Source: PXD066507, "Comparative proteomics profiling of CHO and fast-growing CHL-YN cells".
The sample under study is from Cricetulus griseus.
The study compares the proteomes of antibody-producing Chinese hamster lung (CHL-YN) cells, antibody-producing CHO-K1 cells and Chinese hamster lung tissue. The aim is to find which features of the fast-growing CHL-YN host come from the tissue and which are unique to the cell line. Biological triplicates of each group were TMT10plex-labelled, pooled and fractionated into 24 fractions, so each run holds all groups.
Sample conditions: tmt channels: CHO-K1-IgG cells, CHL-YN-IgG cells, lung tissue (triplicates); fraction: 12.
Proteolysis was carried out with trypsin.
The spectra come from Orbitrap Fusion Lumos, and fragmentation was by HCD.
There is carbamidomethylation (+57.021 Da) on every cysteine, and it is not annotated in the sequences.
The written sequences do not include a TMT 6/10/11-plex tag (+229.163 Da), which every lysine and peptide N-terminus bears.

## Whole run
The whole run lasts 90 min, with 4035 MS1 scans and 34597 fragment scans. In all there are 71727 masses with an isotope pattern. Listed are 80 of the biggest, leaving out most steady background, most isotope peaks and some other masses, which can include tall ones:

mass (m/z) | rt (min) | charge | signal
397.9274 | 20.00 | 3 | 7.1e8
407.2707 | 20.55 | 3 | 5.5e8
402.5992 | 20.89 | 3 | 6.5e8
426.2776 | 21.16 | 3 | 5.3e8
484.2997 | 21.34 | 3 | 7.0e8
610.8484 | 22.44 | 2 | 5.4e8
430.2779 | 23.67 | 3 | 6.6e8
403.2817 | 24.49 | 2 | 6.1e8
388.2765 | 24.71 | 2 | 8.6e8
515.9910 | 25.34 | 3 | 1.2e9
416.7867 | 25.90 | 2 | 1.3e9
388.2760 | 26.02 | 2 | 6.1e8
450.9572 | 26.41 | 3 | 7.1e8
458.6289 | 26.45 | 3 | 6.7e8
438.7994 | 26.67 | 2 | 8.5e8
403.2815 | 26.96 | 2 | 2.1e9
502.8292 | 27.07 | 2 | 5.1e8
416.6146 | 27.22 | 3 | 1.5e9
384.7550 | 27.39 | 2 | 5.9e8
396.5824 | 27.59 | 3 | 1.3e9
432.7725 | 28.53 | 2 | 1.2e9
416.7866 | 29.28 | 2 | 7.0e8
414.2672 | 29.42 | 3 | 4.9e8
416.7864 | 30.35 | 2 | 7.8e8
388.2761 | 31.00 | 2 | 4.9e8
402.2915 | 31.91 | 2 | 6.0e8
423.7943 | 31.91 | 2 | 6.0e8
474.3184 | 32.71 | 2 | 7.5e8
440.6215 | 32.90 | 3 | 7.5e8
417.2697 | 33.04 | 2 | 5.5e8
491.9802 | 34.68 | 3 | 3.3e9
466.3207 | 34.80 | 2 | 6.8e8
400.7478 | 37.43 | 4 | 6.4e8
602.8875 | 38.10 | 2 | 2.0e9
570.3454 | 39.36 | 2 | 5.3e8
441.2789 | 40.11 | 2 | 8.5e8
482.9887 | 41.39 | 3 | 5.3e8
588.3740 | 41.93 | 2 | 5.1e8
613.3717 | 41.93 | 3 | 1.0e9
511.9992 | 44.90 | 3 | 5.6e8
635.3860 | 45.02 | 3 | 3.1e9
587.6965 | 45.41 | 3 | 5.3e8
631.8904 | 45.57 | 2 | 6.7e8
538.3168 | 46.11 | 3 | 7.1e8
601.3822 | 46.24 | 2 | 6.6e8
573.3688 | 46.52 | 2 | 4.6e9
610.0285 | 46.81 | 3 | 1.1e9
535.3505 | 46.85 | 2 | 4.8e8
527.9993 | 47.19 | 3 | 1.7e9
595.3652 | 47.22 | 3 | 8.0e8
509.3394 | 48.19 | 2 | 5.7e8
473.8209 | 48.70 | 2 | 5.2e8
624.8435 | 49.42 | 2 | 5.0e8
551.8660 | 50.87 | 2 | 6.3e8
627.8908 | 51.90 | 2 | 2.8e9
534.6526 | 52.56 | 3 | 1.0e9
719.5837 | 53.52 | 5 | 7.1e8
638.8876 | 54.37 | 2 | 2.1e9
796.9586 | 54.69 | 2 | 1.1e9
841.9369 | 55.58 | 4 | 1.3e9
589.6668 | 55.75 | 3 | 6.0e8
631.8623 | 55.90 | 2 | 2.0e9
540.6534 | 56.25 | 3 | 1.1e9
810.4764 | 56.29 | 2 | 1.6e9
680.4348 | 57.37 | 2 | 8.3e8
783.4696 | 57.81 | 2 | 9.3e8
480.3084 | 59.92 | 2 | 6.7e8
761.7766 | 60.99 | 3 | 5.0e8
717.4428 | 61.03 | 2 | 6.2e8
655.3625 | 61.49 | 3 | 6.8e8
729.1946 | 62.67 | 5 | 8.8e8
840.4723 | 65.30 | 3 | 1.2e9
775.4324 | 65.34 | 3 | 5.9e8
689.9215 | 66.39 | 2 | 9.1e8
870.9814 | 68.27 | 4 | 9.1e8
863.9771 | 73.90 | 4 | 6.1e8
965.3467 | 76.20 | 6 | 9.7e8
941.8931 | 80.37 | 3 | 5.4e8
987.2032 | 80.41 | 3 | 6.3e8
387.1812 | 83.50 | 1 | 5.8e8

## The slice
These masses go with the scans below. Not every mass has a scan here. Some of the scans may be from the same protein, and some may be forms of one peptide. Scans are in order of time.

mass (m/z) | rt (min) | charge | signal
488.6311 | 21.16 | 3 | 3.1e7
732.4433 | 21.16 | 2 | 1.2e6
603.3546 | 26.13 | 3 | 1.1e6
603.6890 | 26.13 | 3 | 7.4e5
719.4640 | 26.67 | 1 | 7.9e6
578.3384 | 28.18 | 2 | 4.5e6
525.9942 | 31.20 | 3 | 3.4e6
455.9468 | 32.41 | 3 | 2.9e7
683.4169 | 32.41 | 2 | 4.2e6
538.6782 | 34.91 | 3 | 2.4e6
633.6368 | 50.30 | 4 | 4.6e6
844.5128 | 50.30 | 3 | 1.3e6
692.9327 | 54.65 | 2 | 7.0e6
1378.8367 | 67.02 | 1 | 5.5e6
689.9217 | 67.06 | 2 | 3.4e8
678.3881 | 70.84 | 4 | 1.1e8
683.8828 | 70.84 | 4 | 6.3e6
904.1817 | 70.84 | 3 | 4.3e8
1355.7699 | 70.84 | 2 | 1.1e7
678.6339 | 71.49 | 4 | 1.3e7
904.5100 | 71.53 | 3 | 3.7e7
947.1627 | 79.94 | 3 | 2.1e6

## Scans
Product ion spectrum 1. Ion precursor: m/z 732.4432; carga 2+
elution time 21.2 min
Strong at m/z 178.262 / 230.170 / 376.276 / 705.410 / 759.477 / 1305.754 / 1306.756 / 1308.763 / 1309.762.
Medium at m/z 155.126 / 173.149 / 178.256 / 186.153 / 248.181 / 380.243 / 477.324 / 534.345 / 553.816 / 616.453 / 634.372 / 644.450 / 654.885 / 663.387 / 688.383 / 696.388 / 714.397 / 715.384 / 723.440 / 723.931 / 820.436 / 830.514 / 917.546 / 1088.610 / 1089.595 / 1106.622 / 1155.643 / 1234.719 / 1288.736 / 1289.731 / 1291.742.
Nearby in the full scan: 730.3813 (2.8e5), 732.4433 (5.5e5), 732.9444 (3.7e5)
Best candidate: GKDASGNK (0.99)
From: Phosphoglycerate kinase 1 (PGK1, P50310)
Fragment annotation: intact tag at 230.17 | y1 at 376.28 | a2 at 616.45 | y4 at 634.37 | b2 at 644.45 | y5-NH3 at 688.38 | y5 at 705.41 | prec-H2O²⁺ at 723.44 | prec-NH3²⁺ at 723.93 | b3 at 759.48 | y6 at 820.44 | b4 at 830.51 | b5 at 917.55 | b7 at 1088.61

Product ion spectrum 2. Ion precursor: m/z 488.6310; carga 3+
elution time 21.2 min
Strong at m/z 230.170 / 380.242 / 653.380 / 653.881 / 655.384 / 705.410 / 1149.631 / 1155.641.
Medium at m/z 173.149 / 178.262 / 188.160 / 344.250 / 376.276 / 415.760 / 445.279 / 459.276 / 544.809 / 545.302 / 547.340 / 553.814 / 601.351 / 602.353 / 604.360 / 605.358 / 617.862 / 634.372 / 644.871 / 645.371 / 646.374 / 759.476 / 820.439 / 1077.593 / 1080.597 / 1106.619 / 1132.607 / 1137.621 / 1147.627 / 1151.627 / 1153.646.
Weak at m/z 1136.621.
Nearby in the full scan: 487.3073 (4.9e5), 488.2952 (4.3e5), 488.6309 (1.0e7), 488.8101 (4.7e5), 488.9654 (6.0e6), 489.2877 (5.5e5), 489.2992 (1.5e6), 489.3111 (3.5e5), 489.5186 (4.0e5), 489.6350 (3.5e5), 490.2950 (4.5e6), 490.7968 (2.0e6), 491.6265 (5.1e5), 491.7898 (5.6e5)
The same neutral mass as scan 1, in a different charge state and at about the same time. Shared peaks include scan 1's b3, y1, y4, y5 and y6.
Best candidate: GKDASGNK (0.99)
From: Phosphoglycerate kinase 1 (PGK1, P50310)
Fragment annotation: intact tag at 230.17 | y1 at 376.28 | b3²⁺ at 380.24 | b4²⁺ at 415.76 | b5²⁺ at 459.28 | b7²⁺ at 544.81 | y3 at 547.34 | y4 at 634.37 | y5 at 705.41 | b3 at 759.48 | y6 at 820.44

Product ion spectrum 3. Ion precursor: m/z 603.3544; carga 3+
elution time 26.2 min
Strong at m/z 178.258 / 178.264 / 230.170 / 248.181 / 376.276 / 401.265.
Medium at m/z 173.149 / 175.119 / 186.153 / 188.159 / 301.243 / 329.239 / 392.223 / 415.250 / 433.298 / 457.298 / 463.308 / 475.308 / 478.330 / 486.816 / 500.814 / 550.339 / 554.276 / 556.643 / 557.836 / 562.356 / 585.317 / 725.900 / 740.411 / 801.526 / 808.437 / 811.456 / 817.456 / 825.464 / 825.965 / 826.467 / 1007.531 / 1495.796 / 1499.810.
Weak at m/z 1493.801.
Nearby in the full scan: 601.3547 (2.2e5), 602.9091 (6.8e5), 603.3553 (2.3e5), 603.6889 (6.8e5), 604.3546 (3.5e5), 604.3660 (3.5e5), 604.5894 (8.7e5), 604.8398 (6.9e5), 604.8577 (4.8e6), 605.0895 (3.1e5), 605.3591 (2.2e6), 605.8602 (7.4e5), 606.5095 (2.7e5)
Best candidate: VKDAQGGGSSSK (0.99)
From: AT-rich interactive domain-containing protein 4B (Arid4b, A0A8C2M3L3)
Fragment annotation: intact tag at 230.17 | a1 at 301.24 | b1 at 329.24 | y1 at 376.28 | b3²⁺ at 401.27 | y2 at 463.31 | b5²⁺ at 500.81 | y3 at 550.34 | b7²⁺ at 557.84 | y11²⁺ at 740.41 | b3 at 801.53 | y7 at 808.44 | y9 at 1007.53

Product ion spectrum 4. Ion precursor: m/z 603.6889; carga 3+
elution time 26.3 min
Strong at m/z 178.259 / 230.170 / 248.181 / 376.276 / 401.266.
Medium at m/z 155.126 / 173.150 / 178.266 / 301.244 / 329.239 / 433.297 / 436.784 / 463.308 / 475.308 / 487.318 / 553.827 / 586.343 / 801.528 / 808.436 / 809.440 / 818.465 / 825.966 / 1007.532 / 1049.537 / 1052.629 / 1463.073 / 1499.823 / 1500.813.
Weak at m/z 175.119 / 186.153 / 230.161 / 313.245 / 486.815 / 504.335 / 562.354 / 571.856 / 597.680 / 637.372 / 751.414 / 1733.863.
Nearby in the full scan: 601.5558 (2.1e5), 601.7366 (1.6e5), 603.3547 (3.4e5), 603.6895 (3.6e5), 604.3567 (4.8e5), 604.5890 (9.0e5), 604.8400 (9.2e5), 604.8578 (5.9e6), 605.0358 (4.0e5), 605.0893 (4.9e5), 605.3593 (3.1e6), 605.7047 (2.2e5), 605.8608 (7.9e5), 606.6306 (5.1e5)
Best candidate: VKDAQGGGSSSK at M+1 (0.99)
From: AT-rich interactive domain-containing protein 4B (Arid4b, A0A8C2M3L3)
Fragment annotation: intact tag at 230.17 | a1 at 301.24 | b1 at 329.24 | y1 at 376.28 | b3²⁺ at 401.27 | b4²⁺ at 436.78 | y2 at 463.31 | b8²⁺ at 586.34 | prec-NH3³⁺ at 597.68 | y4 at 637.37 | y6 at 751.41 | b3 at 801.53 | y7 at 808.44 | y7 13C at 809.44 | y9 at 1007.53

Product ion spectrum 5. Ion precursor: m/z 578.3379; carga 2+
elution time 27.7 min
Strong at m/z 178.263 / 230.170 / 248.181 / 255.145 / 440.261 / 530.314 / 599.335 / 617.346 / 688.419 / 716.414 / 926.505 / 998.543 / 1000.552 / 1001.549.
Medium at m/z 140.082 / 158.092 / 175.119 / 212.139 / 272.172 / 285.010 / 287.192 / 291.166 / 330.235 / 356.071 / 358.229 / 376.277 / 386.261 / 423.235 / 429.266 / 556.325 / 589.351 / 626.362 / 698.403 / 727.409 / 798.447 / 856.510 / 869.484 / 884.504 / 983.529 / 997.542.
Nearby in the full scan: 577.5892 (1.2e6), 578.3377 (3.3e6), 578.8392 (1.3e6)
Best candidate: GAATSVPAPR (0.99)
From: N-acylneuraminate cytidylyltransferase (A0A8C2MX34)
Fragment annotation: y1-NH3 at 158.09 | y1 at 175.12 | intact tag at 230.17 | y2-NH3 at 255.15 | y2 at 272.17 | b1 at 287.19 | a2 at 330.24 | b2 at 358.23 | y4-NH3 at 423.24 | b3 at 429.27 | y4 at 440.26 | b4 at 530.31 | a5 at 589.35 | b5-H2O at 599.34 | b5 at 617.35 | y6 at 626.36 | a6 at 688.42 | b6-H2O at 698.40 | b6 at 716.41 | y7 at 727.41 | y8 at 798.45 | a8 at 856.51 | y9 at 869.48 | b8 at 884.50

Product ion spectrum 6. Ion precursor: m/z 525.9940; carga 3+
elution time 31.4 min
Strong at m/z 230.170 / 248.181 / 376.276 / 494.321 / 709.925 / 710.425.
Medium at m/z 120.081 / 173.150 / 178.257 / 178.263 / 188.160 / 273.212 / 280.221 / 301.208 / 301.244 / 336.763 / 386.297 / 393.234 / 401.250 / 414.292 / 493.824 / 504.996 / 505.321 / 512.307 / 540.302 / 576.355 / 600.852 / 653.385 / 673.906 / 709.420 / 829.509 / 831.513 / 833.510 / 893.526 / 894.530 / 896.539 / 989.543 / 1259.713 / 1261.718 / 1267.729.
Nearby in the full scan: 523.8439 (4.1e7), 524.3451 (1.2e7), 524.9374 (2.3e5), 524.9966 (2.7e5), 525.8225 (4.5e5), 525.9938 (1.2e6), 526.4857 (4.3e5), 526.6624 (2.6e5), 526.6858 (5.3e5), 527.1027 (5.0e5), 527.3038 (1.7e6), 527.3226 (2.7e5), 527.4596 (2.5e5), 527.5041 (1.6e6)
Best candidate: KLQEQDK (0.85); or another sequence or form (0.15)
From: Sperm-associated antigen 7 isoform X2 (Spag7, A0A9J7K0V6)
Fragment annotation: intact tag at 230.17 | y1 at 376.28 | b6²⁺ at 600.85 | y6 at 989.54

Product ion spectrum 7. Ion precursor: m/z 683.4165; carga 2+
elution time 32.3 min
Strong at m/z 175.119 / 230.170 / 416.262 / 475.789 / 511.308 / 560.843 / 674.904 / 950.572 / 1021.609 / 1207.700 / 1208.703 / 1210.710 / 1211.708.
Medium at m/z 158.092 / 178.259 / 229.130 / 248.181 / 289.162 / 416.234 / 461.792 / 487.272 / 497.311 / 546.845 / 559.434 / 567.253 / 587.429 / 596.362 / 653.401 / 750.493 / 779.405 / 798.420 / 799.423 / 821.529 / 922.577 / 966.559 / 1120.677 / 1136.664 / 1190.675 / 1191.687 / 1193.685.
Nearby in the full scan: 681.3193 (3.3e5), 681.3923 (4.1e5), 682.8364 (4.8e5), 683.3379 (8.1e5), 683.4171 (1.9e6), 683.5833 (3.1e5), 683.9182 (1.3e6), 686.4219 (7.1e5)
Best candidate: KYAEAVAR (0.99)
From: Phosphoglycerate kinase 1 (PGK1, P50310)
Fragment annotation: y1-NH3 at 158.09 | y1 at 175.12 | y2-NH3 at 229.13 | intact tag at 230.17 | y4 at 416.26 | b4²⁺ at 475.79 | b5²⁺ at 511.31 | a1 at 559.43 | b6²⁺ at 560.84 | b1 at 587.43 | b7²⁺ at 596.36 | prec-NH3²⁺ at 674.90 | b2 at 750.49 | y7 at 779.41 | b3 at 821.53 | a4 at 922.58 | b4 at 950.57 | b5 at 1021.61 | b6 at 1120.68

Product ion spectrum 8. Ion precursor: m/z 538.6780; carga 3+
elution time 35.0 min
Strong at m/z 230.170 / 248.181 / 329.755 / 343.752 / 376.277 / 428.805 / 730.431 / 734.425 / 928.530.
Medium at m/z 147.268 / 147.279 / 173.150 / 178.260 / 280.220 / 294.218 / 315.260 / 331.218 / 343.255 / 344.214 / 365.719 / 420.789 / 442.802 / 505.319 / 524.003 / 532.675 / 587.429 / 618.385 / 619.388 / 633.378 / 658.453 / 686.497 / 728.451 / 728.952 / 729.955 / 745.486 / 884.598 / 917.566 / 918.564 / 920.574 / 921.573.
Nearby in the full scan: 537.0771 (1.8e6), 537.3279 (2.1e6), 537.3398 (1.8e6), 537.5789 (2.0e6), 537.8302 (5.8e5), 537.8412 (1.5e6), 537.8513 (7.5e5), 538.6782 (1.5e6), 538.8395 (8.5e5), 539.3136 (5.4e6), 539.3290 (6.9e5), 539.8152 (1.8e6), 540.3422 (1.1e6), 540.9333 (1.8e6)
Best candidate: KVPTPQEK (0.99)
From: Transcription initiation factor IIF subunit alpha (Gtf2f1, A0A8C2LLC1)
Fragment annotation: intact tag at 230.17 | b1²⁺ at 294.22 | b2²⁺ at 343.75 | y4²⁺ at 365.72 | y1 at 376.28 | b4²⁺ at 442.80 | y2 at 505.32 | prec-H2O³⁺ at 532.68 | b1 at 587.43 | y3 at 633.38 | b2 at 686.50 | y4 at 730.43 | b4 at 884.60 | y6 at 928.53

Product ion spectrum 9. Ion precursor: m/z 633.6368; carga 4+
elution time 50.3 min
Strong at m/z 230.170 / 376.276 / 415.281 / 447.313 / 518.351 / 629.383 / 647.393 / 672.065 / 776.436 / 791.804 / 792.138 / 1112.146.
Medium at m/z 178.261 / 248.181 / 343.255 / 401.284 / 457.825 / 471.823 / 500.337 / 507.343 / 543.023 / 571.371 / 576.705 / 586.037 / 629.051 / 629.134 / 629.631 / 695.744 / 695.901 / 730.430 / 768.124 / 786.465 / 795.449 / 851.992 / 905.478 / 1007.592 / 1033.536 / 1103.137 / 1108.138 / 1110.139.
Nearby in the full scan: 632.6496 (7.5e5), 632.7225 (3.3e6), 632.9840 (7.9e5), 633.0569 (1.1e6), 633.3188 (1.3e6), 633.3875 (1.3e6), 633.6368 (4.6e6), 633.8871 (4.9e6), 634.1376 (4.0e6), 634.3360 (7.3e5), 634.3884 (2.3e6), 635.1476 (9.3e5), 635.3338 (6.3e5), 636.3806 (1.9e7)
Best candidate: LKELAQKQEEEAAK (0.99)
From: Sperm-associated antigen 7 isoform X2 (Spag7, A0A9J7K0V6)
Fragment annotation: intact tag at 230.17 | b1 at 343.26 | y1 at 376.28 | b3²⁺ at 415.28 | y2 at 447.31 | b4²⁺ at 471.82 | b7³⁺ at 500.34 | b5²⁺ at 507.34 | y3 at 518.35 | b8³⁺ at 543.02 | b6²⁺ at 571.37 | b9³⁺ at 586.04 | b10³⁺ at 629.05 | prec-H2O⁴⁺ at 629.13 | prec-NH3⁴⁺ at 629.38 | prec-NH3⁴⁺ 13C at 629.63 | y4 at 647.39 | b11³⁺ at 672.07 | b12³⁺ at 695.74 | y8²⁺ at 695.90 | y13³⁺ at 730.43 | y5 at 776.44 | y10²⁺ at 795.45 | y11²⁺ at 851.99 | y6 at 905.48 | b11²⁺ at 1007.59 | y7 at 1033.54

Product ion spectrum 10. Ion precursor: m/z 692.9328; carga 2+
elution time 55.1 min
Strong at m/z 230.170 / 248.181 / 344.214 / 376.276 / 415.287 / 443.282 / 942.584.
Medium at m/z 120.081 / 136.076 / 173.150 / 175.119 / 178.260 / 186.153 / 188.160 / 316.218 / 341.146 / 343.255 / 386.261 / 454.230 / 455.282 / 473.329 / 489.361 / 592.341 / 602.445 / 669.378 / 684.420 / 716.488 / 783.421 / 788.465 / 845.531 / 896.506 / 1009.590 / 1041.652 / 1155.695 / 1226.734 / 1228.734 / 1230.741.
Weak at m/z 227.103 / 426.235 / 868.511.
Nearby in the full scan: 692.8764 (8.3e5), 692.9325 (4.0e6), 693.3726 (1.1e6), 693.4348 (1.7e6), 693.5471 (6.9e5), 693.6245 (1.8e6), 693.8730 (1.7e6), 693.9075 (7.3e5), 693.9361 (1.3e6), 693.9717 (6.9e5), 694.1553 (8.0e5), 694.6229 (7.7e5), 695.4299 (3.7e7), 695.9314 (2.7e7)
Best candidate: NVPENLLK (0.99)
From: Aminoacyl tRNA synthase complex-interacting multifunctional protein 2 (AIMP2, Q9WVM7)
Fragment annotation: int PE at 227.10 | intact tag at 230.17 | a1 at 316.22 | int PEN at 341.15 | b1 at 344.21 | y1 at 376.28 | a2 at 415.29 | b2 at 443.28 | int PENL at 454.23 | y2 at 489.36 | y3 at 602.45 | b4 at 669.38 | prec-NH3²⁺ at 684.42 | y4 at 716.49 | b5 at 783.42 | y5 at 845.53 | a6 at 868.51 | b6 at 896.51 | y6 at 942.58 | b7 at 1009.59 | y7 at 1041.65

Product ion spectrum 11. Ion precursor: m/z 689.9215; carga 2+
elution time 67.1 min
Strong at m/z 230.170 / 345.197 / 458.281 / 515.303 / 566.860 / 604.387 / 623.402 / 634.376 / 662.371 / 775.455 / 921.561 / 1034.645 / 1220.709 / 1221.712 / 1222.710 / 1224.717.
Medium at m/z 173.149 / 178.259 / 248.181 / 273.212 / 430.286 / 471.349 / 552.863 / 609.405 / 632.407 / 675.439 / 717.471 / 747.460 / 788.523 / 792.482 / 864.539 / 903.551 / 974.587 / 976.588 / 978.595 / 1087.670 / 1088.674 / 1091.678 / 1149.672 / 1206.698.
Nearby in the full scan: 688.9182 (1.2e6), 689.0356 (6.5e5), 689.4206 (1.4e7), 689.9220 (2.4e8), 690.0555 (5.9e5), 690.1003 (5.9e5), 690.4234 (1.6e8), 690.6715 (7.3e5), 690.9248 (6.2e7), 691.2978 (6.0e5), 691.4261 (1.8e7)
Best candidate: DIGFIKLD (0.99)
From: Small ribosomal subunit protein uS14 (LOC113830750, A0A8C2MQA0)
Fragment annotation: intact tag at 230.17 | b1 at 345.20 | a2 at 430.29 | b2 at 458.28 | int IK at 471.35 | b3 at 515.30 | b6²⁺ at 566.86 | y3 at 604.39 | b7²⁺ at 623.40 | a4 at 634.38 | b4 at 662.37 | int GFIK at 675.44 | y4 at 717.47 | a5 at 747.46 | b5 at 775.46 | y5 at 864.54 | y6-H2O at 903.55 | y6 at 921.56 | y7 at 1034.65

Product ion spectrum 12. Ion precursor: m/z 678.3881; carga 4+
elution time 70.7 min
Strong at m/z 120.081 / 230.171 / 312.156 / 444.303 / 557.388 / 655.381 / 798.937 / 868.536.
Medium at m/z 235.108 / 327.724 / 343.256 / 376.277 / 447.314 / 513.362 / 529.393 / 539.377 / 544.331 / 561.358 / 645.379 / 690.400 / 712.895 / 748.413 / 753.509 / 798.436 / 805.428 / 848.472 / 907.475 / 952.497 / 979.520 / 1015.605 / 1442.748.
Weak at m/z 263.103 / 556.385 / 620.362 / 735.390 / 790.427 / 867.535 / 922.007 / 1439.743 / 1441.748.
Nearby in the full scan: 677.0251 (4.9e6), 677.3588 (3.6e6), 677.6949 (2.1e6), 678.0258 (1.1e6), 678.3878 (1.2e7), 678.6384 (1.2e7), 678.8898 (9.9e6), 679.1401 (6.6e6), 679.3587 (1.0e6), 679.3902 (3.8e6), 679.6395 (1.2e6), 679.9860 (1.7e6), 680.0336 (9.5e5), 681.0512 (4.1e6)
Best candidate: ITLPVDFVTADKFDENAK (0.99)
From: Phosphoglycerate kinase 1 (PGK1, P50310)
Fragment annotation: imm. F at 120.08 | intact tag at 230.17 | int DF-CO at 235.11 | int DF at 263.10 | int PVD at 312.16 | b1 at 343.26 | y1 at 376.28 | b2 at 444.30 | y2 at 447.31 | a3 at 529.39 | b3-H2O at 539.38 | y3-NH3 at 544.33 | b3 at 557.39 | y3 at 561.36 | int DKF at 620.36 | int TADK at 645.38 | y7²⁺ at 655.38 | y4 at 690.40 | y8²⁺ at 712.90 | int DKFD at 735.39 | y9²⁺ at 748.41 | b5 at 753.51 | y10-NH3²⁺ at 790.43 | y10²⁺ at 798.94 | y5 at 805.43 | y11²⁺ at 848.47 | b6 at 868.54 | y12²⁺ at 922.01 | y6 at 952.50 | y13²⁺ at 979.52 | b7 at 1015.61

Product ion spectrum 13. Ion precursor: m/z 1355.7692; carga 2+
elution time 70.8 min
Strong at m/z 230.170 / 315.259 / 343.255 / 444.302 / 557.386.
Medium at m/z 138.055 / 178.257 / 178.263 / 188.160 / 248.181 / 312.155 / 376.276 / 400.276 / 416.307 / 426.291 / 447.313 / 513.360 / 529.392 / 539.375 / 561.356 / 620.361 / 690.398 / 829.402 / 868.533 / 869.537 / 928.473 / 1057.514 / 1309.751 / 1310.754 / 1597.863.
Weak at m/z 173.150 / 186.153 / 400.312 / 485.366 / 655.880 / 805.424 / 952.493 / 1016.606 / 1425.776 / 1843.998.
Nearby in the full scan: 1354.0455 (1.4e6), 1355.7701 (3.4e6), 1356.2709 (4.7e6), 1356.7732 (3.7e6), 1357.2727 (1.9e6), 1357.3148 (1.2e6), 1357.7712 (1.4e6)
Same neutral mass as scan 12, in a different charge state and at about the same time. The peaks in common include that scan's b3, b6, y1, y2, y3, y4, y5 and y6.
Best candidate: ITLPVDFVTADKFDENAK (0.99)
From: Phosphoglycerate kinase 1 (PGK1, P50310)
Fragment annotation: intact tag at 230.17 | int PVD at 312.16 | a1 at 315.26 | b1 at 343.26 | y1 at 376.28 | a2 at 416.31 | b2-H2O at 426.29 | b2 at 444.30 | y2 at 447.31 | a3 at 529.39 | b3-H2O at 539.38 | b3 at 557.39 | y3 at 561.36 | int DKF at 620.36 | y4 at 690.40 | y5 at 805.42 | b6 at 868.53 | y6 at 952.49 | y7 at 1309.75 | y7 13C at 1310.75

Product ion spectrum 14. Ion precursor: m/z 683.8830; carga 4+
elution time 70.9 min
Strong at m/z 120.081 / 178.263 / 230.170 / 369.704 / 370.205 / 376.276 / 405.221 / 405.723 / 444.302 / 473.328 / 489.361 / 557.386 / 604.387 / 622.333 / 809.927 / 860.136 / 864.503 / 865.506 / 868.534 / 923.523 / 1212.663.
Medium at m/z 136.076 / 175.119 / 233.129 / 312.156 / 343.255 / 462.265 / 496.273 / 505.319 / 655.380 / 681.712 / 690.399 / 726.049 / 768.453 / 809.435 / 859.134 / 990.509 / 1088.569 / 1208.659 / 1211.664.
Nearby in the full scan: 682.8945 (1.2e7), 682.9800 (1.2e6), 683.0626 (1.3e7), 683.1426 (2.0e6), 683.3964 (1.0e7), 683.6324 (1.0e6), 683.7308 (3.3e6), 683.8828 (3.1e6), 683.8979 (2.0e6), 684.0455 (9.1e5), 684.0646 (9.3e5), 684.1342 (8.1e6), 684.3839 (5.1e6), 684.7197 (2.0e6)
Against scan 13, the neutral mass is about 21.98 Da heavier. Shared peaks include that scan's b1, b2, b3, b6, y1 and y4.
Best candidate: ITLPVDFVTADKFDENAK + a sodium ion in place of a proton (+21.982 Da) (site open) (0.90)
From: Phosphoglycerate kinase 1 (PGK1, P50310)
Fragment annotation: imm. F at 120.08 | intact tag at 230.17 | int PVD at 312.16 | b1 at 343.26 | y1 at 376.28 | b2 at 444.30 | b3 at 557.39 | y12³⁺ at 622.33 | y7²⁺ at 655.38 | y4 at 690.40 | y15³⁺ at 726.05 | y10²⁺ at 809.93 | b6 at 868.53 | y13²⁺ at 990.51 | y15²⁺ at 1088.57

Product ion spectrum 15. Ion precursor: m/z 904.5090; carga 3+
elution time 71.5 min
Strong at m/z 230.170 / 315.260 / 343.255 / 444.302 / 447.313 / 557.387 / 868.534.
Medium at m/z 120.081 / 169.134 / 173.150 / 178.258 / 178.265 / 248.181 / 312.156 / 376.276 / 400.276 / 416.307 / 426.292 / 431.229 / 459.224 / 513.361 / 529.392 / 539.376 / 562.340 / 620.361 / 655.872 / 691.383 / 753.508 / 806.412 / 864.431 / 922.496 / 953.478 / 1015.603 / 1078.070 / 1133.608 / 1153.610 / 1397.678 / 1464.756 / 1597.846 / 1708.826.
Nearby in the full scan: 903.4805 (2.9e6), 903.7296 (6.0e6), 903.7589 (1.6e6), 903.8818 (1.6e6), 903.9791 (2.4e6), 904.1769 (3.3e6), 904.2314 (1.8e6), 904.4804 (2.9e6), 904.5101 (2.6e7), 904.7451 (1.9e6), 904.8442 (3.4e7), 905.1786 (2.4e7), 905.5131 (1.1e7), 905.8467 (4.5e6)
Relative to scan 13, this peptide measures about 0.98 Da heavier. The peaks in common include scan 13's b1, b2, b3, b6, y1 and y2. Shifted by that mass: scan 13's y3 to 562.34, y4 to 691.38, y5 to 806.41, y6 to 953.48.
Best candidate: ITLPVDFVTADKFDEN(deam)AK (0.99)
From: Phosphoglycerate kinase 1 (PGK1, P50310)
Fragment annotation: imm. F at 120.08 | intact tag at 230.17 | int PVD at 312.16 | a1 at 315.26 | b1 at 343.26 | y1 at 376.28 | a2 at 416.31 | b2-H2O at 426.29 | b2 at 444.30 | y2 at 447.31 | int PVDF at 459.22 | a3 at 529.39 | b3-H2O at 539.38 | b3 at 557.39 | y3 at 562.34 | int DKF at 620.36 | y7²⁺ at 655.87 | y4 at 691.38 | b5 at 753.51 | y5 at 806.41 | b6 at 868.53 | y12²⁺ at 922.50 | y6 at 953.48 | b7 at 1015.60 | y15²⁺ at 1078.07 | y10 at 1597.85

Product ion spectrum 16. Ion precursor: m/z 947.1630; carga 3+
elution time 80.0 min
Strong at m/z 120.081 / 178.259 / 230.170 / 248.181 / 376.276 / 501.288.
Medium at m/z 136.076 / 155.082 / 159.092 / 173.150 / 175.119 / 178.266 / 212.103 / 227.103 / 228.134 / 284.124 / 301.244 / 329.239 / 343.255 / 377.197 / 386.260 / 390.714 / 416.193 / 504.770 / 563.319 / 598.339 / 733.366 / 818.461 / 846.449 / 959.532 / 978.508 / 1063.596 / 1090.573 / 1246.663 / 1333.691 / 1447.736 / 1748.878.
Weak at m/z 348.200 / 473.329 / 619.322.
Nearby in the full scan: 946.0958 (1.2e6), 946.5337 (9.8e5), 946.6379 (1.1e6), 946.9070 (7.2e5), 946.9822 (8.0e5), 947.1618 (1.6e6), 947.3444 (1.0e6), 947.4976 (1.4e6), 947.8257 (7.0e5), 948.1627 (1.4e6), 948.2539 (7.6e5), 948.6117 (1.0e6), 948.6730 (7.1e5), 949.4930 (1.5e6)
Best candidate: VGDPPPEGLPGFNSGVMLLNLEAMR (0.99)
From: Arf-GAP with coiled-coil, ANK repeat and PH domain-containing protein (I79_000610, G3GSJ5)
Fragment annotation: imm. F at 120.08 | int PG at 155.08 | y1 at 175.12 | int PE at 227.10 | int LN at 228.13 | intact tag at 230.17 | int PEG at 284.12 | a1 at 301.24 | b1 at 329.24 | y3 at 377.20 | b2 at 386.26 | int PGFN at 416.19 | b3 at 501.29 | b4 at 598.34 | y5 at 619.32 | y6 at 733.37 | y7 at 846.45 | y8 at 959.53 | b8 at 978.51 | y9 at 1090.57 | y11 at 1246.66 | y12 at 1333.69 | y13 at 1447.74 | y16 at 1748.88

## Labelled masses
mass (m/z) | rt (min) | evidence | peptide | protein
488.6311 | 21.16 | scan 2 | GKDASGNK | PGK1
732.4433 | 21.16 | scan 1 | GKDASGNK | PGK1
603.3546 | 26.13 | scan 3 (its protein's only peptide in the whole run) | VKDAQGGGSSSK | Arid4b (rests on one peptide)
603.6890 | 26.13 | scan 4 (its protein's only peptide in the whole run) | VKDAQGGGSSSK at M+1 | Arid4b (rests on one peptide)
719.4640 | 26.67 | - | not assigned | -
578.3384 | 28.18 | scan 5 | GAATSVPAPR | N-acylneuraminate cytidylyltransferase (A0A8C2MX34)
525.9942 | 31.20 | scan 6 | KLQEQDK | Spag7
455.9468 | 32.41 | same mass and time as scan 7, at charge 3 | KYAEAVAR | PGK1
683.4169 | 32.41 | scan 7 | KYAEAVAR | PGK1
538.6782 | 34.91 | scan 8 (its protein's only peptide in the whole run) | KVPTPQEK | Gtf2f1 (rests on one peptide)
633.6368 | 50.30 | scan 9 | LKELAQKQEEEAAK | Spag7
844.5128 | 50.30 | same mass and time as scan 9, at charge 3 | LKELAQKQEEEAAK | Spag7
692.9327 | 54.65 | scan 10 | NVPENLLK | AIMP2
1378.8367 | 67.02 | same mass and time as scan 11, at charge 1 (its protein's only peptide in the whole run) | DIGFIKLD | Small ribosomal subunit protein uS14 (A0A8C2MQA0) (rests on one peptide)
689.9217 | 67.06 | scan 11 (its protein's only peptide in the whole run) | DIGFIKLD | Small ribosomal subunit protein uS14 (A0A8C2MQA0) (rests on one peptide)
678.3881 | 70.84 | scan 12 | ITLPVDFVTADKFDENAK | PGK1
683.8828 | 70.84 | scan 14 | ITLPVDFVTADKFDENAK with a sodium ion in place of a proton (+21.982 Da); the site is not settled | PGK1
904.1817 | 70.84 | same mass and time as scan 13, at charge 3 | ITLPVDFVTADKFDENAK | PGK1
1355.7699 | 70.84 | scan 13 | ITLPVDFVTADKFDENAK | PGK1
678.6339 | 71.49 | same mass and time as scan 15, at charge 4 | ITLPVDFVTADKFDEN(deam)AK | PGK1
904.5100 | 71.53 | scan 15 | ITLPVDFVTADKFDEN(deam)AK | PGK1
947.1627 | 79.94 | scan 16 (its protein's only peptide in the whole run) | VGDPPPEGLPGFNSGVMLLNLEAMR | Arf-GAP with coiled-coil, ANK repeat and PH domain-containing protein (G3GSJ5) (rests on one peptide)

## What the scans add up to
- Scans 1, 2, 7, 12, 13, 14 and 15: 3 peptides of Phosphoglycerate kinase 1 (PGK1, P50310). These scans cover residues 132-139, 280-297 and 323-330 of its 417 residues.
- Scans 6 and 9: 2 peptides of Sperm-associated antigen 7 isoform X2 (Spag7, A0A9J7K0V6). These scans cover residues 57-63 and 159-172 of its 248 residues.